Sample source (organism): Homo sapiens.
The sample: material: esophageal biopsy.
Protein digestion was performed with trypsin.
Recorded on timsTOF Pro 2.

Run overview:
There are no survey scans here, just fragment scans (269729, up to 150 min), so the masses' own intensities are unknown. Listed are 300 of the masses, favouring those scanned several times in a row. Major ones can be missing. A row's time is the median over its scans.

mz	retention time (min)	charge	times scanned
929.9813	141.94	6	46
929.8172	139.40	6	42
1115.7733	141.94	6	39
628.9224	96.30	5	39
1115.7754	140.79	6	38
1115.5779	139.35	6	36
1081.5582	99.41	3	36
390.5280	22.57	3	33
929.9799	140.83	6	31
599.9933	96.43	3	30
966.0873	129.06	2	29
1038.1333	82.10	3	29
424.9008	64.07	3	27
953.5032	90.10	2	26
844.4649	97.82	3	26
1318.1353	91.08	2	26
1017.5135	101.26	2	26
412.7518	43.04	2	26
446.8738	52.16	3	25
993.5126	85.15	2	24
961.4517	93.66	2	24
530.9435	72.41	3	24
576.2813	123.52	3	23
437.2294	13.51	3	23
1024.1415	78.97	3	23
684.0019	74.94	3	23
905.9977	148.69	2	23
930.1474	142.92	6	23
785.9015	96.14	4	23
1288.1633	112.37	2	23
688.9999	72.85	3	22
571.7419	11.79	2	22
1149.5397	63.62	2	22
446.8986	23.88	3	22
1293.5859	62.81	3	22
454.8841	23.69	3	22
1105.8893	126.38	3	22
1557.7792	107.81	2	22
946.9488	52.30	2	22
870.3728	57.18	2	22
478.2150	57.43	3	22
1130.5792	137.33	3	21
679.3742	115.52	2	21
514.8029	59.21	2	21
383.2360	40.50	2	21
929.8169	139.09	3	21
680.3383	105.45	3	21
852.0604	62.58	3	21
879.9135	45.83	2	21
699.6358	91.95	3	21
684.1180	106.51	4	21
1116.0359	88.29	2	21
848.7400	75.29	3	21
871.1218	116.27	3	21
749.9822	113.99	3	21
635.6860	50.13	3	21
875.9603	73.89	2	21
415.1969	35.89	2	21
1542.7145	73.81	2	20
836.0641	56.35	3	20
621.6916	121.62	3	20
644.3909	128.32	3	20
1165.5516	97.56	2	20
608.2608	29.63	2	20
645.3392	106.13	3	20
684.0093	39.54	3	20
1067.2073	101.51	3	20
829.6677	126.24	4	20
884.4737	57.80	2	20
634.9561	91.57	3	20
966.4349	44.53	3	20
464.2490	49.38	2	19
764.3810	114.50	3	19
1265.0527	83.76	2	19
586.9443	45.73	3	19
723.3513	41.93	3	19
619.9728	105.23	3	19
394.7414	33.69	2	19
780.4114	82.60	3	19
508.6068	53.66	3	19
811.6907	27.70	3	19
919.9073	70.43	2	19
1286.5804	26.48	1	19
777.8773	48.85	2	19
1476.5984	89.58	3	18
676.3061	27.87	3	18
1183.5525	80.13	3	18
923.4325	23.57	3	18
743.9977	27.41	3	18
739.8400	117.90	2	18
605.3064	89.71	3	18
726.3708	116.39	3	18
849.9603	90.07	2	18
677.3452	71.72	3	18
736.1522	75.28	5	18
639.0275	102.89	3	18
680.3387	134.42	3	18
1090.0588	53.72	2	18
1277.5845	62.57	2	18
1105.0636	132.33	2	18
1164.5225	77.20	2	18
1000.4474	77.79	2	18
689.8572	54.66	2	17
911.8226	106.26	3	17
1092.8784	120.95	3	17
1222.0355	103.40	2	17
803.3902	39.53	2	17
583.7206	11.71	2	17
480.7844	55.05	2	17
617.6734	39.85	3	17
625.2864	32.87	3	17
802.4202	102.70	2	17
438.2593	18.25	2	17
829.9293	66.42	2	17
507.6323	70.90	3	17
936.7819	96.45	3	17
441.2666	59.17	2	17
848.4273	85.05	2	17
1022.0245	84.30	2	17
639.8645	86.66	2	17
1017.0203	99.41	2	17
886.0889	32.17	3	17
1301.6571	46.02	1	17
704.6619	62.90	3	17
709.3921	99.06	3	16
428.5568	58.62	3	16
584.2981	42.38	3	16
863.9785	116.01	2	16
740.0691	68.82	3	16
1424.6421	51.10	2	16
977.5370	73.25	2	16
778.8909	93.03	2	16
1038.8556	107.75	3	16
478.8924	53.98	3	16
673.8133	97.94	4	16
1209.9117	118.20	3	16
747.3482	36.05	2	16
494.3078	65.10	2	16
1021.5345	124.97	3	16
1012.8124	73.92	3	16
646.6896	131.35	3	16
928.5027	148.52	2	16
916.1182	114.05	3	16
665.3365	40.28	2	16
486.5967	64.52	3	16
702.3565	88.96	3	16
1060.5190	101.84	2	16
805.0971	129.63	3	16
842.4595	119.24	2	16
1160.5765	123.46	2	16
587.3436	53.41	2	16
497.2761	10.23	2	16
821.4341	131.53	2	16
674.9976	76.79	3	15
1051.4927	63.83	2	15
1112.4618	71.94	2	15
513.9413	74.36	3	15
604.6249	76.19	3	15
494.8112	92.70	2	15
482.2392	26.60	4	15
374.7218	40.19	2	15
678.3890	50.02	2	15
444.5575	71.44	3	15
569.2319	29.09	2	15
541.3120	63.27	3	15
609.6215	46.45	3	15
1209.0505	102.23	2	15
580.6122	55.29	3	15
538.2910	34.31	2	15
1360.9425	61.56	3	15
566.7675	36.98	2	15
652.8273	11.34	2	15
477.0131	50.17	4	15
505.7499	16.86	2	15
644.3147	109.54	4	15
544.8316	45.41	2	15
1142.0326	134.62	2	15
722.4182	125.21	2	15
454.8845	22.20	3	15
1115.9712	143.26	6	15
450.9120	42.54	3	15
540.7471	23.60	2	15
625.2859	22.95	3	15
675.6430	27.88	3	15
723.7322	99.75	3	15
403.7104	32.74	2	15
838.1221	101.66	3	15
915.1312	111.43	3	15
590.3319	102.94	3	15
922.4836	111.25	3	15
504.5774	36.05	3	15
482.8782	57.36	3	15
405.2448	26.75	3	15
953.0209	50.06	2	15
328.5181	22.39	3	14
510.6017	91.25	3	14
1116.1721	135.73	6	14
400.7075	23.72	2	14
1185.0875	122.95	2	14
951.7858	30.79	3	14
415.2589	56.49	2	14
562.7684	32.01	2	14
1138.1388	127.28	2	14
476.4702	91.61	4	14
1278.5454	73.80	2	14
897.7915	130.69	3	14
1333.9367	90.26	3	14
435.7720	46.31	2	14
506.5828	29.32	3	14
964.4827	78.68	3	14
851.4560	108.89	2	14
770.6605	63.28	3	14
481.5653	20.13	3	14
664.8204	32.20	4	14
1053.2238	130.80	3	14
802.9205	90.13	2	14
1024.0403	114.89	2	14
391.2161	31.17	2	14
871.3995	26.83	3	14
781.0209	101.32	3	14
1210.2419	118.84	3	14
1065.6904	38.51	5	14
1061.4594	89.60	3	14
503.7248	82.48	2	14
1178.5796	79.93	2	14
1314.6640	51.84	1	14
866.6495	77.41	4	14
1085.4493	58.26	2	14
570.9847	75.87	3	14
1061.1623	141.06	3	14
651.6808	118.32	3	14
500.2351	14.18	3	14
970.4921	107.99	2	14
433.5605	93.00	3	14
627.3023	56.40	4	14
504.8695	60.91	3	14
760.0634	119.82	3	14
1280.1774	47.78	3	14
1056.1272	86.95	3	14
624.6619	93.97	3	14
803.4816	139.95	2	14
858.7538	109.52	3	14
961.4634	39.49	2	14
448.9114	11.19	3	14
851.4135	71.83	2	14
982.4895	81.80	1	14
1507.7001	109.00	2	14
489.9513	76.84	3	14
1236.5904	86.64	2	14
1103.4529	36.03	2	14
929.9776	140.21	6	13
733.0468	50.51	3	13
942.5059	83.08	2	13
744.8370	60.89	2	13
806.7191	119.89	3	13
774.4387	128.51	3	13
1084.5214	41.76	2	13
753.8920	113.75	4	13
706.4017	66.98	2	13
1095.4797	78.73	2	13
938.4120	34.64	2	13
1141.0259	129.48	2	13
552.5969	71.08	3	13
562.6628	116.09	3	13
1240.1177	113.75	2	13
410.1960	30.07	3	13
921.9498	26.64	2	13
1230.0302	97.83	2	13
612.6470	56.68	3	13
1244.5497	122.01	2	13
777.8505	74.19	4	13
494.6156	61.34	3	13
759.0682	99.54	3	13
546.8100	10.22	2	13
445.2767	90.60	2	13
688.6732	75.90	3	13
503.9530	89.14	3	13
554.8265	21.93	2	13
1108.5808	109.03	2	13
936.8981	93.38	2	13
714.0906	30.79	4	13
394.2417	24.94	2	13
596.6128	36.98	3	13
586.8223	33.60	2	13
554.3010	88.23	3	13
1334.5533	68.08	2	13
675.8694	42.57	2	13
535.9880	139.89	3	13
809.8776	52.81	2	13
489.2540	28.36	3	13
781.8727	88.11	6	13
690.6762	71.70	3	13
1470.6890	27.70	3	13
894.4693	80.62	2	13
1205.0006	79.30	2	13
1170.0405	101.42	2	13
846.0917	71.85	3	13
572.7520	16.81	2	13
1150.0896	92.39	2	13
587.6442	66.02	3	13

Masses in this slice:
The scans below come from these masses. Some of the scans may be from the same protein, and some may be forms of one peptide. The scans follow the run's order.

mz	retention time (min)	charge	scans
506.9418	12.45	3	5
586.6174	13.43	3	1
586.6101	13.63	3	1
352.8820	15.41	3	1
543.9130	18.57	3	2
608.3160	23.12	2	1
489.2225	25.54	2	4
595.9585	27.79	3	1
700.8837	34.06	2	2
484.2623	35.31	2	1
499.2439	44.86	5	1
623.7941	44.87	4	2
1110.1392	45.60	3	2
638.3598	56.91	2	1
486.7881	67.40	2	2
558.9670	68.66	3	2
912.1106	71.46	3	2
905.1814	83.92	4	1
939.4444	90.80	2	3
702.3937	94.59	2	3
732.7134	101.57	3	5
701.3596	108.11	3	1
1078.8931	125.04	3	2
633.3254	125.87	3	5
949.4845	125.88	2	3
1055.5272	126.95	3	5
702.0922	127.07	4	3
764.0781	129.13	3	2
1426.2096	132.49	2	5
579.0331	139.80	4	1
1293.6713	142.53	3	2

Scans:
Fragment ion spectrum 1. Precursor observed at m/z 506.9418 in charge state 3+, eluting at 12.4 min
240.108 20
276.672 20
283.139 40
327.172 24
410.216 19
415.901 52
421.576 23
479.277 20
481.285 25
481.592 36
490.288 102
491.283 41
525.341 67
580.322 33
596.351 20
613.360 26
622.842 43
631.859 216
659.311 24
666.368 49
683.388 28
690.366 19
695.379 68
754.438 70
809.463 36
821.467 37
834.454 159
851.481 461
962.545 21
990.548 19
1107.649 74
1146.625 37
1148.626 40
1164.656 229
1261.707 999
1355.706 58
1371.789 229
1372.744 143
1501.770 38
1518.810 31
Peaks accounted for:
mz,ion
283.139,internal-QPG
327.172,a3
481.285,y9-H2O^2+
490.288,y9^2+
580.322,internal-PAASPR
622.842,y12-NH3^2+
666.368,y6-NH3
683.388,y6
695.379,y13^2+
754.438,y7
834.454,y8-NH3
851.481,y8
962.545,y9-NH3
1107.649,y10
1164.656,y11
1261.707,y12
1372.744,y13-NH3
1518.810,precursor
Leading candidate: [+42.0106]-SQPGQKPAASPRPR [99%]
Source protein: Isoform 5 of Calpastatin (CAST, P20810-5)

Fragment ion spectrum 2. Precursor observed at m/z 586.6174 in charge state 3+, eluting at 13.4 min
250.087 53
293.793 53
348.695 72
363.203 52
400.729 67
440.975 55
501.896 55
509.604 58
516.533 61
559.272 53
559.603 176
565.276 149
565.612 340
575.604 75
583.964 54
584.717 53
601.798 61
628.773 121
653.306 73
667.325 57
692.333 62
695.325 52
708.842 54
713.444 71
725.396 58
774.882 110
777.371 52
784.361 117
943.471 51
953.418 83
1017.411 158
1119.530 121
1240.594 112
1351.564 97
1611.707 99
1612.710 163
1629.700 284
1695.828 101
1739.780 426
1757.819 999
Peaks accounted for: -
Leading candidate: none found

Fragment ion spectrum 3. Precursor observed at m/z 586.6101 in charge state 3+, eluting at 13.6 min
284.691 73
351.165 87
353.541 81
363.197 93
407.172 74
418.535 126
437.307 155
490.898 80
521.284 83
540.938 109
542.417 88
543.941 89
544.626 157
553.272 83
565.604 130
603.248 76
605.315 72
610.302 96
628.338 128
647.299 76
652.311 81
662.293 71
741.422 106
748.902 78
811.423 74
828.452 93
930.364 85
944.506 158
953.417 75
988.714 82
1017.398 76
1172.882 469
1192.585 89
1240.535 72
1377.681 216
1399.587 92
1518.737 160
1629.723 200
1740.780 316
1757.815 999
Peaks accounted for:
mz,ion
628.338,b5
652.311,y5
741.422,b6
811.423,b7-NH3
828.452,b7
930.364,y7
1017.398,y8
1240.535,y10-H2O
1629.723,y13
1757.815,precursor
Leading candidate: KNKEQLSDM[+31.9898]MM[+15.9949]INK [20%] or KNKEQLSDM[+31.9898]M[+15.9949]MINK [15%] or other [65%]
These differ only in where the modification sits.
Source protein: Ras GTPase-activating-like protein IQGAP1 (IQGAP1, P46940), if the peptide is right

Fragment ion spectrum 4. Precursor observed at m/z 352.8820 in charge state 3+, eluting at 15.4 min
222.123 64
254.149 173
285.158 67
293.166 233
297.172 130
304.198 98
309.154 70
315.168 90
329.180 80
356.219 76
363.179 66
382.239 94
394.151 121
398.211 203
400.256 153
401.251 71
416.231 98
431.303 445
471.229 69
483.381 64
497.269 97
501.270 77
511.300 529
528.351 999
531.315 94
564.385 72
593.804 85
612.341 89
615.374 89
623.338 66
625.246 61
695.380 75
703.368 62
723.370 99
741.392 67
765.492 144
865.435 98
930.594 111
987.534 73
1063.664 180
Peaks accounted for:
mz,ion
254.149,internal-PGV
329.180,b3
356.219,y7-NH3^2+
398.211,b4-H2O
400.256,y8^2+
431.303,y4
528.351,y5
Leading candidate: EKASLPGVKK [90%]
Source protein: Elongation factor 1-beta (EEF1B2, P24534)

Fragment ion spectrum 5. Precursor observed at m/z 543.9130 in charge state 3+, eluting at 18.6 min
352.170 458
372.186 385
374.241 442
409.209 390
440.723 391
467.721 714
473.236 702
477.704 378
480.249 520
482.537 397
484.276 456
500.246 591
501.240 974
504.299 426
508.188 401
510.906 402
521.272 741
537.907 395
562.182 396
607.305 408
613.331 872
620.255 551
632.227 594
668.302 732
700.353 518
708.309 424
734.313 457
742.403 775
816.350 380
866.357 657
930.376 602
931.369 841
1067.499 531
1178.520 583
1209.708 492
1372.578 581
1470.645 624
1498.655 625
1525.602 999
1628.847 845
Peaks accounted for:
mz,ion
372.186,b3
374.241,y3
500.246,b4
537.907,precursor-H2O^3+
613.331,b5
668.302,y5
700.353,b6
930.376,y7
1498.655,y12-NH3
Leading candidate: NKEQLSDM[+15.9949]MM[+31.9898]INK [45%] or NKEQLSDM[+15.9949]M[+31.9898]MINK [40%] or NKEQLSDMM[+15.9949]M[+31.9898]INK [5%]
These differ only in where the modification sits.
Source protein: Ras GTPase-activating-like protein IQGAP1 (IQGAP1, P46940)

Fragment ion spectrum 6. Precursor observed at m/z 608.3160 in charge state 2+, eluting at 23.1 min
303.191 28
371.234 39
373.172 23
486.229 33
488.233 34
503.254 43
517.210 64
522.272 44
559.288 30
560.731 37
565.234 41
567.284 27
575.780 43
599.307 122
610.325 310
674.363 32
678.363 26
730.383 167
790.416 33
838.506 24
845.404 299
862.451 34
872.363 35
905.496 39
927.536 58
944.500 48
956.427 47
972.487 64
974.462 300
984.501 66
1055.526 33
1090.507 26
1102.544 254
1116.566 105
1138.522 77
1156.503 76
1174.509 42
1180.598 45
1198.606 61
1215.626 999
Peaks accounted for:
mz,ion
371.234,b3
373.172,internal-KEN[+0.9840]
599.307,precursor-H2O^2+
730.383,y8
845.404,y9
956.427,y10-H2O
974.462,y10
984.501,b10
1102.544,y11
1215.626,precursor
Leading candidate: IKEN[+0.9840]GAAALDGR [70%] or other [30%]
Source protein: Synaptojanin-2-binding protein (SYNJ2BP, P57105), if the peptide is right

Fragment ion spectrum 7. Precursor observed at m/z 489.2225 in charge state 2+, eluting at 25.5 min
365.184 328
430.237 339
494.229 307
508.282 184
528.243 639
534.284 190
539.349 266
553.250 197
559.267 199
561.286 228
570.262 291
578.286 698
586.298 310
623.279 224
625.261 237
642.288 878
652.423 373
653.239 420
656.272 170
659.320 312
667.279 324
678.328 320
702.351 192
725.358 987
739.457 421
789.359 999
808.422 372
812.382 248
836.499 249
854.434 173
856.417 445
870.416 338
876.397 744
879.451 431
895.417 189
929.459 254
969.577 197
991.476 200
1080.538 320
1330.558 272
Peaks accounted for:
mz,ion
365.184,y3
528.243,y4
625.261,y5-NH3
642.288,y5
667.279,b6-NH3
725.358,y6-CH4SO
789.359,y6
876.397,y7
Leading candidate: TSFNYAM[+15.9949]K [99%]
Source protein: NAD(P)H dehydrogenase [quinone] 1 (NQO1, P15559)

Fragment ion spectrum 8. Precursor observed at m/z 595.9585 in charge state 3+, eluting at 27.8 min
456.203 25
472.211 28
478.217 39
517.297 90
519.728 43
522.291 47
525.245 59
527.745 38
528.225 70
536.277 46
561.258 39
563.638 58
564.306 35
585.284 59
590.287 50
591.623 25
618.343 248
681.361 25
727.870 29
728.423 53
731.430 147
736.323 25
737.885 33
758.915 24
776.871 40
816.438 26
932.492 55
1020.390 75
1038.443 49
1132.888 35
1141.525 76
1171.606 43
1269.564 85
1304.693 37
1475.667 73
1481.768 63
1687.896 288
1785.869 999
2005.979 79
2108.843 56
Peaks accounted for:
mz,ion
517.297,y4
528.225,b9^2+
590.287,precursor-NH3^3+
618.343,y5
731.430,y6
932.492,y8
1171.606,b11-H3PO4
1269.564,b11
1304.693,y11
1785.869,precursor
Leading candidate: S[+79.9663]KSVKEDSNLTLQEK [45%] or SKS[+79.9663]VKEDSNLTLQEK [25%] or SKSVKEDS[+79.9663]NLTLQEK [5%] or other [25%]
These differ only in where the modification sits.
Source protein: Ras GTPase-activating-like protein IQGAP1 (IQGAP1, P46940), if the peptide is right

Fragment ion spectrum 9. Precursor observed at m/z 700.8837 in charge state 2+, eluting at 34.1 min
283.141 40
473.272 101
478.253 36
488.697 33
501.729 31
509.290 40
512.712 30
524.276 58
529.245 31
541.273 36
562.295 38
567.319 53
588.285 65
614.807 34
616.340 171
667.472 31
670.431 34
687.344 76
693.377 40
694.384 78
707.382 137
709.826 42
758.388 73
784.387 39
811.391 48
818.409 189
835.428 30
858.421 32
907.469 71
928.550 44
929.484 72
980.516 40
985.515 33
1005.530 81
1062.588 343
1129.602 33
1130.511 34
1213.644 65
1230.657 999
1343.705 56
Peaks accounted for:
mz,ion
283.141,internal-PAGG
473.272,y4
694.384,b8
707.382,y6
818.409,y7-NH3
835.428,y7
1005.530,y9
1062.588,y10
1213.644,y12-NH3
1230.657,y12
Leading candidate: GLPAGGIQPHPQTK [80%] or other [20%]
Source protein: CD2-associated protein (CD2AP, Q9Y5K6), if the peptide is right

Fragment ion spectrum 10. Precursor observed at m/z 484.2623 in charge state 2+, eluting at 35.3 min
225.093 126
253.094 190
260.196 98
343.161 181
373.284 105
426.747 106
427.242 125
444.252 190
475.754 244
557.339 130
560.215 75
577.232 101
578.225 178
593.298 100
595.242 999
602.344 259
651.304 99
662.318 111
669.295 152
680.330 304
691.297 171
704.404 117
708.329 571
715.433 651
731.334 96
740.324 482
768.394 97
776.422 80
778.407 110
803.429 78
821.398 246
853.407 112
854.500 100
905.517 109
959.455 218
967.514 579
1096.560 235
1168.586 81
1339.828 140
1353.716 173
Peaks accounted for:
mz,ion
253.094,b2
260.196,y2
343.161,internal-IND
373.284,y3
426.747,y7^2+
475.754,precursor-NH3^2+
577.232,b5-H2O
578.225,b5-NH3
595.242,b5
602.344,y5
680.330,a6
691.297,b6-NH3
708.329,b6
715.433,y6
967.514,precursor
Leading candidate: DHINDIIK [99%]
Source protein: Ras GTPase-activating-like protein IQGAP1 (IQGAP1, P46940)

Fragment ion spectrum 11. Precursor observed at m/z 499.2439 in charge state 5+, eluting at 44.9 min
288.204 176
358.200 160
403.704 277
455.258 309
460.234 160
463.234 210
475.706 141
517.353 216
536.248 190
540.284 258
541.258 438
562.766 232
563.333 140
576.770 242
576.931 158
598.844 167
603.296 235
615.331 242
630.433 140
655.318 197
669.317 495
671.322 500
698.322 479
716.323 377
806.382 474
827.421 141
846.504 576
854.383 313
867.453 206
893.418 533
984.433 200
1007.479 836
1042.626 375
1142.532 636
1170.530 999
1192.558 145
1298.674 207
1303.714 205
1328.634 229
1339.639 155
Peaks accounted for:
mz,ion
288.204,y2
403.704,y6^2+
540.284,y4
541.258,y9^2+
576.770,y10^2+
698.322,b7-H2O
716.323,b7
806.382,y6
893.418,y7
1007.479,b10
1142.532,a11
1170.530,b11
1192.558,y11-NH3
Leading candidate: HSGFSVTHPGYLGASTSHEHDLR [90%]
Source protein: Kallikrein-12 (KLK12, Q9UKR0)

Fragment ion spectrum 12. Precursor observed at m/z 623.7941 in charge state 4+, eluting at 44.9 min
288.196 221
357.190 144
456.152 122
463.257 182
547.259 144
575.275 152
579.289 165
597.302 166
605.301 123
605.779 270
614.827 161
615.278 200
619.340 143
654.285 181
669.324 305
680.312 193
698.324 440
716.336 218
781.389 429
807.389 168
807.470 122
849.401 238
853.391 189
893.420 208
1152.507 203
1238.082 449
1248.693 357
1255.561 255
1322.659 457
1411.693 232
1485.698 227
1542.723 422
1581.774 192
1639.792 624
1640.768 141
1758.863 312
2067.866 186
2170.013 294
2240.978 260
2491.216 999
Peaks accounted for:
mz,ion
547.259,y15^3+
615.278,b6
669.324,y5
698.324,b7-H2O
716.336,b7
853.391,b8
893.420,y7
1152.507,b11-H2O
1322.659,y12
1411.693,b14
1485.698,y13
1542.723,y14
1581.774,b16-H2O
1639.792,y15
1758.863,y16-H2O
Leading candidate: HSGFSVTHPGYLGASTSHEHDLR [90%]
Source protein: Kallikrein-12 (KLK12, Q9UKR0)

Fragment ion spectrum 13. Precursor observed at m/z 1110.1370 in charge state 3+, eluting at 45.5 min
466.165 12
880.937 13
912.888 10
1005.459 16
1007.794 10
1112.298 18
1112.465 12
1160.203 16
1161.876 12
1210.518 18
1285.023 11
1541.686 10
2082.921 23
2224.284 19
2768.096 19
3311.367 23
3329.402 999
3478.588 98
Peaks accounted for: -
Leading candidate: no confident match

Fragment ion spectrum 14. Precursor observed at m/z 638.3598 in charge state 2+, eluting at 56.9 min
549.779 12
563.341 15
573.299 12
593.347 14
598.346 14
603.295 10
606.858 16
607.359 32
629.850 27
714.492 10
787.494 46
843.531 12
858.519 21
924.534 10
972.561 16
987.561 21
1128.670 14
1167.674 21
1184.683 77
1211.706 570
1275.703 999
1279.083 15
Peaks accounted for:
mz,ion
629.850,precursor-NH3^2+
714.492,y6
843.531,y7
972.561,y8
1128.670,y9
1275.703,precursor
Leading candidate: M[+15.9949]REEVITLIR [90%]
Source protein: Ras GTPase-activating-like protein IQGAP1 (IQGAP1, P46940)

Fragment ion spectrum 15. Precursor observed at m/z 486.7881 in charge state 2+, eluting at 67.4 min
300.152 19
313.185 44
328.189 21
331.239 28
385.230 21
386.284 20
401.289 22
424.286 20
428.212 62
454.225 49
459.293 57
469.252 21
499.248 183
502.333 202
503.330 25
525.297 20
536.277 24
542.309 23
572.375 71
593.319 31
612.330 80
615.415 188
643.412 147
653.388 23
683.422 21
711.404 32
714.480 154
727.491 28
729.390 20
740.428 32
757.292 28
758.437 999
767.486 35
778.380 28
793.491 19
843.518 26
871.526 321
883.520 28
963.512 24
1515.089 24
Peaks accounted for:
mz,ion
401.289,y3
502.333,y4
615.415,y5
714.480,y6
843.518,y7
Leading candidate: EEVITLIR [99%]
Source protein: Ras GTPase-activating-like protein IQGAP1 (IQGAP1, P46940)

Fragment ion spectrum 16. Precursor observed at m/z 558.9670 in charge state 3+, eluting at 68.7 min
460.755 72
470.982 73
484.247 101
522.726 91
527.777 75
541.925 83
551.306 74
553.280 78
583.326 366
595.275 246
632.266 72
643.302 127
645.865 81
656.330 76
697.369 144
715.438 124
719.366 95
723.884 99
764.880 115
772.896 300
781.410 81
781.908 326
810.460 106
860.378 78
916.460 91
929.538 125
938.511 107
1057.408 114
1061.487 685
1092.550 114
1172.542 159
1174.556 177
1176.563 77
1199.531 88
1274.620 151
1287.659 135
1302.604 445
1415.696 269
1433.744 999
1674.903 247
Relative to scan 10, the neutral mass is about 707.37 Da heavier. The peaks in common include scan 10's y6. Shifted by that mass: that scan's b5 to 1302.604 (b10 here), b6 to 1415.696 (b11 here).
Peaks accounted for:
mz,ion
553.280,precursor-NH3^3+
643.302,b10-NH3^2+
715.438,y6
764.880,b12^2+
772.896,y12-NH3^2+
781.410,y12^2+
1274.620,a10
1302.604,b10
1415.696,b11
1433.744,y11
Leading candidate: LQYFRDHINDIIK [90%]
Source protein: Ras GTPase-activating-like protein IQGAP1 (IQGAP1, P46940)

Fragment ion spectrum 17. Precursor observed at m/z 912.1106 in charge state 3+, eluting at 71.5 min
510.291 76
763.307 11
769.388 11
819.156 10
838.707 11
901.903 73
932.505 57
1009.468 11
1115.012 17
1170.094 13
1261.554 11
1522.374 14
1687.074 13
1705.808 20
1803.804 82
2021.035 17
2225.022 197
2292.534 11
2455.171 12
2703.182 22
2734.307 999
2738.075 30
Peaks accounted for:
mz,ion
510.291,b5
901.903,y15^2+
932.505,b9
2225.022,y19
2734.307,precursor
Leading candidate: APLDIPIPDPPPKDDEM[+15.9949]ETDKQEK [60%] or other [40%]
Source protein: Proteasome activator complex subunit 2 (PSME2, Q9UL46), if the peptide is right

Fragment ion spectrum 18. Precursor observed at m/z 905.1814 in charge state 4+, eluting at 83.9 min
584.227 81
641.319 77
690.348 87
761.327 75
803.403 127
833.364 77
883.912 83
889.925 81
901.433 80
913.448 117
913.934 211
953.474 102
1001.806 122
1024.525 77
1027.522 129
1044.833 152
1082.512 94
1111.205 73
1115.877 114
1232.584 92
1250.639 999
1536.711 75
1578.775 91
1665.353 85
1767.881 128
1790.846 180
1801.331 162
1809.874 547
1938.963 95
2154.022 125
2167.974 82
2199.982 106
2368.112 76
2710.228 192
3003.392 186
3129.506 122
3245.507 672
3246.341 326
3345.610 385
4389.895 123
Peaks accounted for:
mz,ion
641.319,y5
913.448,y16^2+
1001.806,y27^3+
1024.525,y9
1082.512,y29^3+
1250.639,y11
1938.963,y17
2167.974,b19
2368.112,b21
3003.392,y27
3245.507,y29
Leading candidate: SWVNQM[+15.9949]ESQTGEASKLPYDVTPEQALAHEEVK [90%]
Source protein: Ras GTPase-activating-like protein IQGAP1 (IQGAP1, P46940)

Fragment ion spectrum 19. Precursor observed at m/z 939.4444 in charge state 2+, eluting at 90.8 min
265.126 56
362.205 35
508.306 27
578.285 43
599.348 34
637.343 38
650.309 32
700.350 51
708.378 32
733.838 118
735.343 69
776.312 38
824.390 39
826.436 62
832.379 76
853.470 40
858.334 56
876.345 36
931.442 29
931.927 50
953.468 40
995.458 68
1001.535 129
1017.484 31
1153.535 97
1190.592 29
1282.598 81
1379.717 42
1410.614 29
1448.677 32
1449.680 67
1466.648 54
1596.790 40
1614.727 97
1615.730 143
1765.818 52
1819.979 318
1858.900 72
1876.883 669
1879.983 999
Peaks accounted for:
mz,ion
362.205,b3
508.306,y4
578.285,b5-H2O
637.343,y5
735.343,y6-NH3
832.379,y14^2+
995.458,y8
1153.535,y10
1282.598,y11
1466.648,b13-NH3
Leading candidate: TLFAYEGTNEDELTFK [90%]
Source protein: CD2-associated protein (CD2AP, Q9Y5K6)

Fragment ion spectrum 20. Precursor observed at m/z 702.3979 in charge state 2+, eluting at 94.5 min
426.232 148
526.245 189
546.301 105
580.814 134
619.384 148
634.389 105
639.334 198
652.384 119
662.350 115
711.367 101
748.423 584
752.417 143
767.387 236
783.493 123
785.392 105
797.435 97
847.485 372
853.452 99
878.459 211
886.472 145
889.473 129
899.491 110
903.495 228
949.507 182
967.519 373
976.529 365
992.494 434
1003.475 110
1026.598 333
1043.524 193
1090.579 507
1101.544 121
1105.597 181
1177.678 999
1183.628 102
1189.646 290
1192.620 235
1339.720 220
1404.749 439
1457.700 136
Peaks accounted for:
mz,ion
619.384,y5
639.334,b6-NH3
748.423,y6
767.387,b7-H2O
783.493,y7-CH4SO
785.392,b7
847.485,y7
976.529,y8
1090.579,y9
1189.646,y10
Leading candidate: ITVNEVELLVM[+15.9949]K [99%]
Source protein: 26S proteasome non-ATPase regulatory subunit 13 (PSMD13, Q9UNM6)

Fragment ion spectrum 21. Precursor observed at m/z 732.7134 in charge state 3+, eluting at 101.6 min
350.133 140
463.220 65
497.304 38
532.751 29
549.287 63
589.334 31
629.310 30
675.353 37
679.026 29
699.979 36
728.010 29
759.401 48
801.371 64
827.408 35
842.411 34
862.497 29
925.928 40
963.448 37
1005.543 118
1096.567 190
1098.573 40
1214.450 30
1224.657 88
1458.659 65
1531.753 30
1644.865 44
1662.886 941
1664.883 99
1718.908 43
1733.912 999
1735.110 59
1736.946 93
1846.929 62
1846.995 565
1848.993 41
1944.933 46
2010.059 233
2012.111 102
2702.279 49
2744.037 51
Peaks accounted for:
mz,ion
350.133,b3
463.220,b4
801.371,y7
1005.543,y18^2+
1096.567,y10
1098.573,precursor^2+
1224.657,y11
1644.865,y15-H2O
1662.886,y15
1733.912,y16
1846.995,y17
2010.059,y18
Leading candidate: DAYLAPNNLKPVVAEFYGSK [90%]
Source protein: Serotransferrin (TF, P02787)

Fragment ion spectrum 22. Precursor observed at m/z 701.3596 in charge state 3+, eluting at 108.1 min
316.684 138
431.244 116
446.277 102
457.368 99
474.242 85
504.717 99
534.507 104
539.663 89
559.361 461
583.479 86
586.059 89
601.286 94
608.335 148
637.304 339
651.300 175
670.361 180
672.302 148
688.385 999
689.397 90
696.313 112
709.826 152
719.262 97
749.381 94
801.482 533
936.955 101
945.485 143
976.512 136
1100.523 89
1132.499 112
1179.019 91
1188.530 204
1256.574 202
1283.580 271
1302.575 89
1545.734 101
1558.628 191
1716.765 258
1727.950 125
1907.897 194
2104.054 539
Peaks accounted for:
mz,ion
651.300,b11^2+
801.482,y7
1188.530,b10
1283.580,b11-H2O
Leading candidate: EMEVEESPEKIKVQTTPK [60%] or other [40%]
Source protein: Formin-binding protein 4 (FNBP4, Q8N3X1), if the peptide is right

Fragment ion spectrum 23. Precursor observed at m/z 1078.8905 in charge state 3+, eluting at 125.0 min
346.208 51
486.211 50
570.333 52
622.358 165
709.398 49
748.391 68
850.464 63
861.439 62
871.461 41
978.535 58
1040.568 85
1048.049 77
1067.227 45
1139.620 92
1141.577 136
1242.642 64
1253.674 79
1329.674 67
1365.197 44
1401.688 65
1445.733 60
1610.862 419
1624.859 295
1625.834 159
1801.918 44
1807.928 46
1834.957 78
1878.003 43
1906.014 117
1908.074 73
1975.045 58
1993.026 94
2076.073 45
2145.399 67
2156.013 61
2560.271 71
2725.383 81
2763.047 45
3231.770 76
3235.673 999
Peaks accounted for:
mz,ion
346.208,y3
622.358,y5
709.398,b7
748.391,b14^2+
850.464,y7
861.439,b16^2+
978.535,y8
1040.568,b10
1139.620,b11
1141.577,y9
1242.642,y10
1253.674,b12
1329.674,y11
1610.862,y14
1624.859,b15
1834.957,b17
1906.014,b18
1975.045,b19-H2O
1993.026,b19
2076.073,b20-H2O
Leading candidate: AALKNPNAM[+15.9949]LVNLEEPLASTYQDILYQAK [98%]
Source protein: Ras GTPase-activating-like protein IQGAP1 (IQGAP1, P46940)

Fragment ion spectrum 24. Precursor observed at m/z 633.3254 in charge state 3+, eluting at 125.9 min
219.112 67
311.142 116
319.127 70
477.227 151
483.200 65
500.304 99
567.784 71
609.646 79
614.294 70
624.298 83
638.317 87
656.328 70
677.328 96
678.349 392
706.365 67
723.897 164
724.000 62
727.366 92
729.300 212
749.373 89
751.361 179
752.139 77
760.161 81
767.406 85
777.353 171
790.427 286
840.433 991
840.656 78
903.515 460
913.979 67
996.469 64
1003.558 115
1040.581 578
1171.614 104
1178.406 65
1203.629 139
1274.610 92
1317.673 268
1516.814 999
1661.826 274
Peaks accounted for:
mz,ion
219.112,b2
609.646,y15^3+
677.328,b6-H2O
790.427,y7
840.433,y14^2+
903.515,y8
913.979,y15^2+
1040.581,y9
1203.629,y10
1516.814,y13
1661.826,y14-H2O
Leading candidate: AFYAELYHIISSNLEK [90%]
Source protein: Proteasome activator complex subunit 2 (PSME2, Q9UL46)

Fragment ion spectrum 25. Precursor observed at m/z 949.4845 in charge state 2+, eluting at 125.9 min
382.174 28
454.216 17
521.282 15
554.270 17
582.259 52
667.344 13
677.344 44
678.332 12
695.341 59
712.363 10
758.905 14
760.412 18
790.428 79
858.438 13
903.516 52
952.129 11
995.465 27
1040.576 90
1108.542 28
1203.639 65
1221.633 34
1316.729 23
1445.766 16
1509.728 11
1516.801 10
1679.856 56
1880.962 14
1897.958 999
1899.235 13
The same neutral mass as scan 24, at another charge and at about the same time. Shared peaks include that scan's y7, y8, y9, y10 and y13.
Peaks accounted for:
mz,ion
382.174,b3
582.259,b5
667.344,a6
677.344,y6
695.341,b6
758.905,y13^2+
790.428,y7
903.516,y8
995.465,b8
1040.576,y9
1108.542,b9
1203.639,y10
1221.633,b10
1316.729,y11
1445.766,y12
1509.728,b13
1516.801,y13
1679.856,y14
Leading candidate: AFYAELYHIISSNLEK [99%]
Source protein: Proteasome activator complex subunit 2 (PSME2, Q9UL46)

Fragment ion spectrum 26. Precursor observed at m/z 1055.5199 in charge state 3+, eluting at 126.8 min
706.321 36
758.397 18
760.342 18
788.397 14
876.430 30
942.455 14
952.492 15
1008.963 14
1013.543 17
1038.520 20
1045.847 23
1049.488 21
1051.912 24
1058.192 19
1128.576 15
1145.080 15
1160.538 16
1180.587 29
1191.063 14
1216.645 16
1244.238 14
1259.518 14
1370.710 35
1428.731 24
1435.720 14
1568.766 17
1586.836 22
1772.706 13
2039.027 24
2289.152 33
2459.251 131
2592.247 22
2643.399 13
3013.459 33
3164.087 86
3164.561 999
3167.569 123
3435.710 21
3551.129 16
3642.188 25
Peaks accounted for:
mz,ion
706.321,b6
758.397,y6-H2O
876.430,b8
1145.080,y21^2+
1180.587,y22^2+
1370.710,y26^2+
2289.152,y21
2459.251,y23
2643.399,y25
3164.561,precursor
Leading candidate: YM[+15.9949]NPAIVAPDAFDIIDLSAGGQLTTDQRR [35%] or other [65%]
Source protein: Ras GTPase-activating-like protein IQGAP1 (IQGAP1, P46940), if the peptide is right

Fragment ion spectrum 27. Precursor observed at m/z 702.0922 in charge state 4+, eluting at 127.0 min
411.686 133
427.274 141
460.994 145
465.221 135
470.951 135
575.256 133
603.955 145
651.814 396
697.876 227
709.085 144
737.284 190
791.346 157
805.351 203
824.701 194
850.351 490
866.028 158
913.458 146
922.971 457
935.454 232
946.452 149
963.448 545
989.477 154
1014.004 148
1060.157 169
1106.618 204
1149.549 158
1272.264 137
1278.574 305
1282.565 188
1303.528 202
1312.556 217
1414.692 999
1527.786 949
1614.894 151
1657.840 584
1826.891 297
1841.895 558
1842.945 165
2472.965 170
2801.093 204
Peaks accounted for:
mz,ion
575.256,b10^2+
737.284,b7
850.351,b8
913.458,y15-NH3^2+
935.454,a9
963.448,b9
1278.574,b11
1414.692,y12
1527.786,y13
1842.945,y15
Leading candidate: SM[+31.9898]GGKEDLIWELLNQAQEHFGKDK [35%] or other [65%]
Source protein: Serotransferrin (TF, P02787), if the peptide is right

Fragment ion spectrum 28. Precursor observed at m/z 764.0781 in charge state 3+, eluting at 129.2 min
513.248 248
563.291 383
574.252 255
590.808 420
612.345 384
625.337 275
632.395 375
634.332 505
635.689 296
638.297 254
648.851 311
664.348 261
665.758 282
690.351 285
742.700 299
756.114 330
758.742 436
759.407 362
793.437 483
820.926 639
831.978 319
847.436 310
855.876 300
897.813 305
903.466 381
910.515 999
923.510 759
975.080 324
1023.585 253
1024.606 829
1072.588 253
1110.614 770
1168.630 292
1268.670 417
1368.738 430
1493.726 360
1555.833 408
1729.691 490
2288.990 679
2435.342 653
Peaks accounted for:
mz,ion
590.808,y12^2+
625.337,b6
632.395,y6
634.332,y13^2+
793.437,b8-H2O
820.926,b17-H2O^2+
910.515,b9
923.510,y9
1023.585,b10
1110.614,b11
Leading candidate: RPSGNLVSVLSGAEGSFVSSLVK [90%]
Source protein: Regenerating islet-derived protein 3-alpha (REG3A, Q06141)

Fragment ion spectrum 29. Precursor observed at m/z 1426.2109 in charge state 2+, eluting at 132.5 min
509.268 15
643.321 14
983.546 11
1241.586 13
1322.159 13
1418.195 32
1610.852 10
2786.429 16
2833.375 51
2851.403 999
Peaks accounted for:
mz,ion
509.268,y4
1241.586,b11
1610.852,y14
2851.403,precursor
Leading candidate: NPNAM[+15.9949]LVNLEEPLASTYQDILYQAK [60%] or other [40%]
Source protein: Ras GTPase-activating-like protein IQGAP1 (IQGAP1, P46940), if the peptide is right

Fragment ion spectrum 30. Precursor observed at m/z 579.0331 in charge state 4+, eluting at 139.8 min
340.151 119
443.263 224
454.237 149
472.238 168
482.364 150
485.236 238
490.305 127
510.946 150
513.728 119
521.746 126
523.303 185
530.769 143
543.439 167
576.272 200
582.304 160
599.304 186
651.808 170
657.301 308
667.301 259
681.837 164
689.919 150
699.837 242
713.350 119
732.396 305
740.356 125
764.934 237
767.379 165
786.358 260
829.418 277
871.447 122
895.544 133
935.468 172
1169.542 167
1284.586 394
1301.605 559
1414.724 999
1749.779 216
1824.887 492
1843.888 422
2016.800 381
Peaks accounted for:
mz,ion
340.151,b3-H2O
472.238,y12^3+
521.746,y9-NH3^2+
786.358,b6
1284.586,y11-NH3
1301.605,y11
1414.724,y12
1824.887,y15-H2O
Leading candidate: EDLIWELLNQAQEHFGKDK [60%] or other [40%]
Source protein: Serotransferrin (TF, P02787), if the peptide is right

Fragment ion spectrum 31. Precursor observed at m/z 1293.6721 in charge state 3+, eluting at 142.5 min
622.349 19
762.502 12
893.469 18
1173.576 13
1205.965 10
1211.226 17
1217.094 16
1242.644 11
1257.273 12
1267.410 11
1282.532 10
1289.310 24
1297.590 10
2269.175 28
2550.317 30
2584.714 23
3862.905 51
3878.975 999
Compared with scan 23, the neutral mass is about 644.34 Da heavier. The peaks in common include that scan's y5 and y10. Shifted by that mass: scan 23's b15 to 2269.175 (b21 here), b18 to 2550.317 (b24 here).
Peaks accounted for:
mz,ion
622.349,y5
1242.644,y10
2269.175,b21
2550.317,b24
3878.975,precursor
Leading candidate: IPADTFAALKNPNAM[+15.9949]LVNLEEPLASTYQDILYQAK [60%] or other [40%]
Source protein: Ras GTPase-activating-like protein IQGAP1 (IQGAP1, P46940), if the peptide is right

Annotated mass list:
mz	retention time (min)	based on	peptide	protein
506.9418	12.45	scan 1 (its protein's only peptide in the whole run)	[+42.0106]-SQPGQKPAASPRPR	CAST (rests on one peptide)
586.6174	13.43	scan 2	unknown	-
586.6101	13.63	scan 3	KNKEQLSDM[+31.9898]MM[+15.9949]INK (only a guess)	IQGAP1, if the peptide is right
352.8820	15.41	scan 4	EKASLPGVKK	EEF1B2
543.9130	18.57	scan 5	NKEQLSDM[+15.9949]MM[+31.9898]INK (site uncertain)	IQGAP1
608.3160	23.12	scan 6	IKEN[+0.9840]GAAALDGR (uncertain)	SYNJ2BP, if the peptide is right
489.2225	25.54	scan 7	TSFNYAM[+15.9949]K	NQO1
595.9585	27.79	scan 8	S[+79.9663]KSVKEDSNLTLQEK (only a guess)	IQGAP1, if the peptide is right
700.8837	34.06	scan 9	GLPAGGIQPHPQTK (uncertain)	CD2AP, if the peptide is right
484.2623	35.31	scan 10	DHINDIIK	IQGAP1
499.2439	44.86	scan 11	HSGFSVTHPGYLGASTSHEHDLR	KLK12
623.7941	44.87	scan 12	HSGFSVTHPGYLGASTSHEHDLR	KLK12
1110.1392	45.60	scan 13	unknown	-
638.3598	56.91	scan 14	M[+15.9949]REEVITLIR	IQGAP1
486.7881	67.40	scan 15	EEVITLIR	IQGAP1
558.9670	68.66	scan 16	LQYFRDHINDIIK	IQGAP1
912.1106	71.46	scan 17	APLDIPIPDPPPKDDEM[+15.9949]ETDKQEK (uncertain)	PSME2, if the peptide is right
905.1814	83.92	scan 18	SWVNQM[+15.9949]ESQTGEASKLPYDVTPEQALAHEEVK	IQGAP1
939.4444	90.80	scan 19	TLFAYEGTNEDELTFK	CD2AP
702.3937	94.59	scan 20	ITVNEVELLVM[+15.9949]K	PSMD13
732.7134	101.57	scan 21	DAYLAPNNLKPVVAEFYGSK	TF
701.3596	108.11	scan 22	EMEVEESPEKIKVQTTPK (uncertain)	FNBP4, if the peptide is right
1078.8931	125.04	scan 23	AALKNPNAM[+15.9949]LVNLEEPLASTYQDILYQAK	IQGAP1
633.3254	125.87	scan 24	AFYAELYHIISSNLEK	PSME2
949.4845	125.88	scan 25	AFYAELYHIISSNLEK	PSME2
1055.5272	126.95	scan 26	YM[+15.9949]NPAIVAPDAFDIIDLSAGGQLTTDQRR (only a guess)	IQGAP1, if the peptide is right
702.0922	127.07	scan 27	SM[+31.9898]GGKEDLIWELLNQAQEHFGKDK (only a guess)	TF, if the peptide is right
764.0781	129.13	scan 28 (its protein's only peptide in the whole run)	RPSGNLVSVLSGAEGSFVSSLVK	REG3A (rests on one peptide)
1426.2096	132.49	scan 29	NPNAM[+15.9949]LVNLEEPLASTYQDILYQAK (uncertain)	IQGAP1, if the peptide is right
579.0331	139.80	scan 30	EDLIWELLNQAQEHFGKDK (uncertain)	TF, if the peptide is right
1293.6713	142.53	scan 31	IPADTFAALKNPNAM[+15.9949]LVNLEEPLASTYQDILYQAK (uncertain)	IQGAP1, if the peptide is right

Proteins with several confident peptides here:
- Scans 5, 10, 14, 15, 16, 18 and 23: 7 peptides of Ras GTPase-activating-like protein IQGAP1 (IQGAP1, P46940). These scans cover residues 238-266, 829-841, 892-901, 941-953 and 1097-1128 of its 1657 residues. Scans 3, 8, 26, 29 and 31 may belong here too.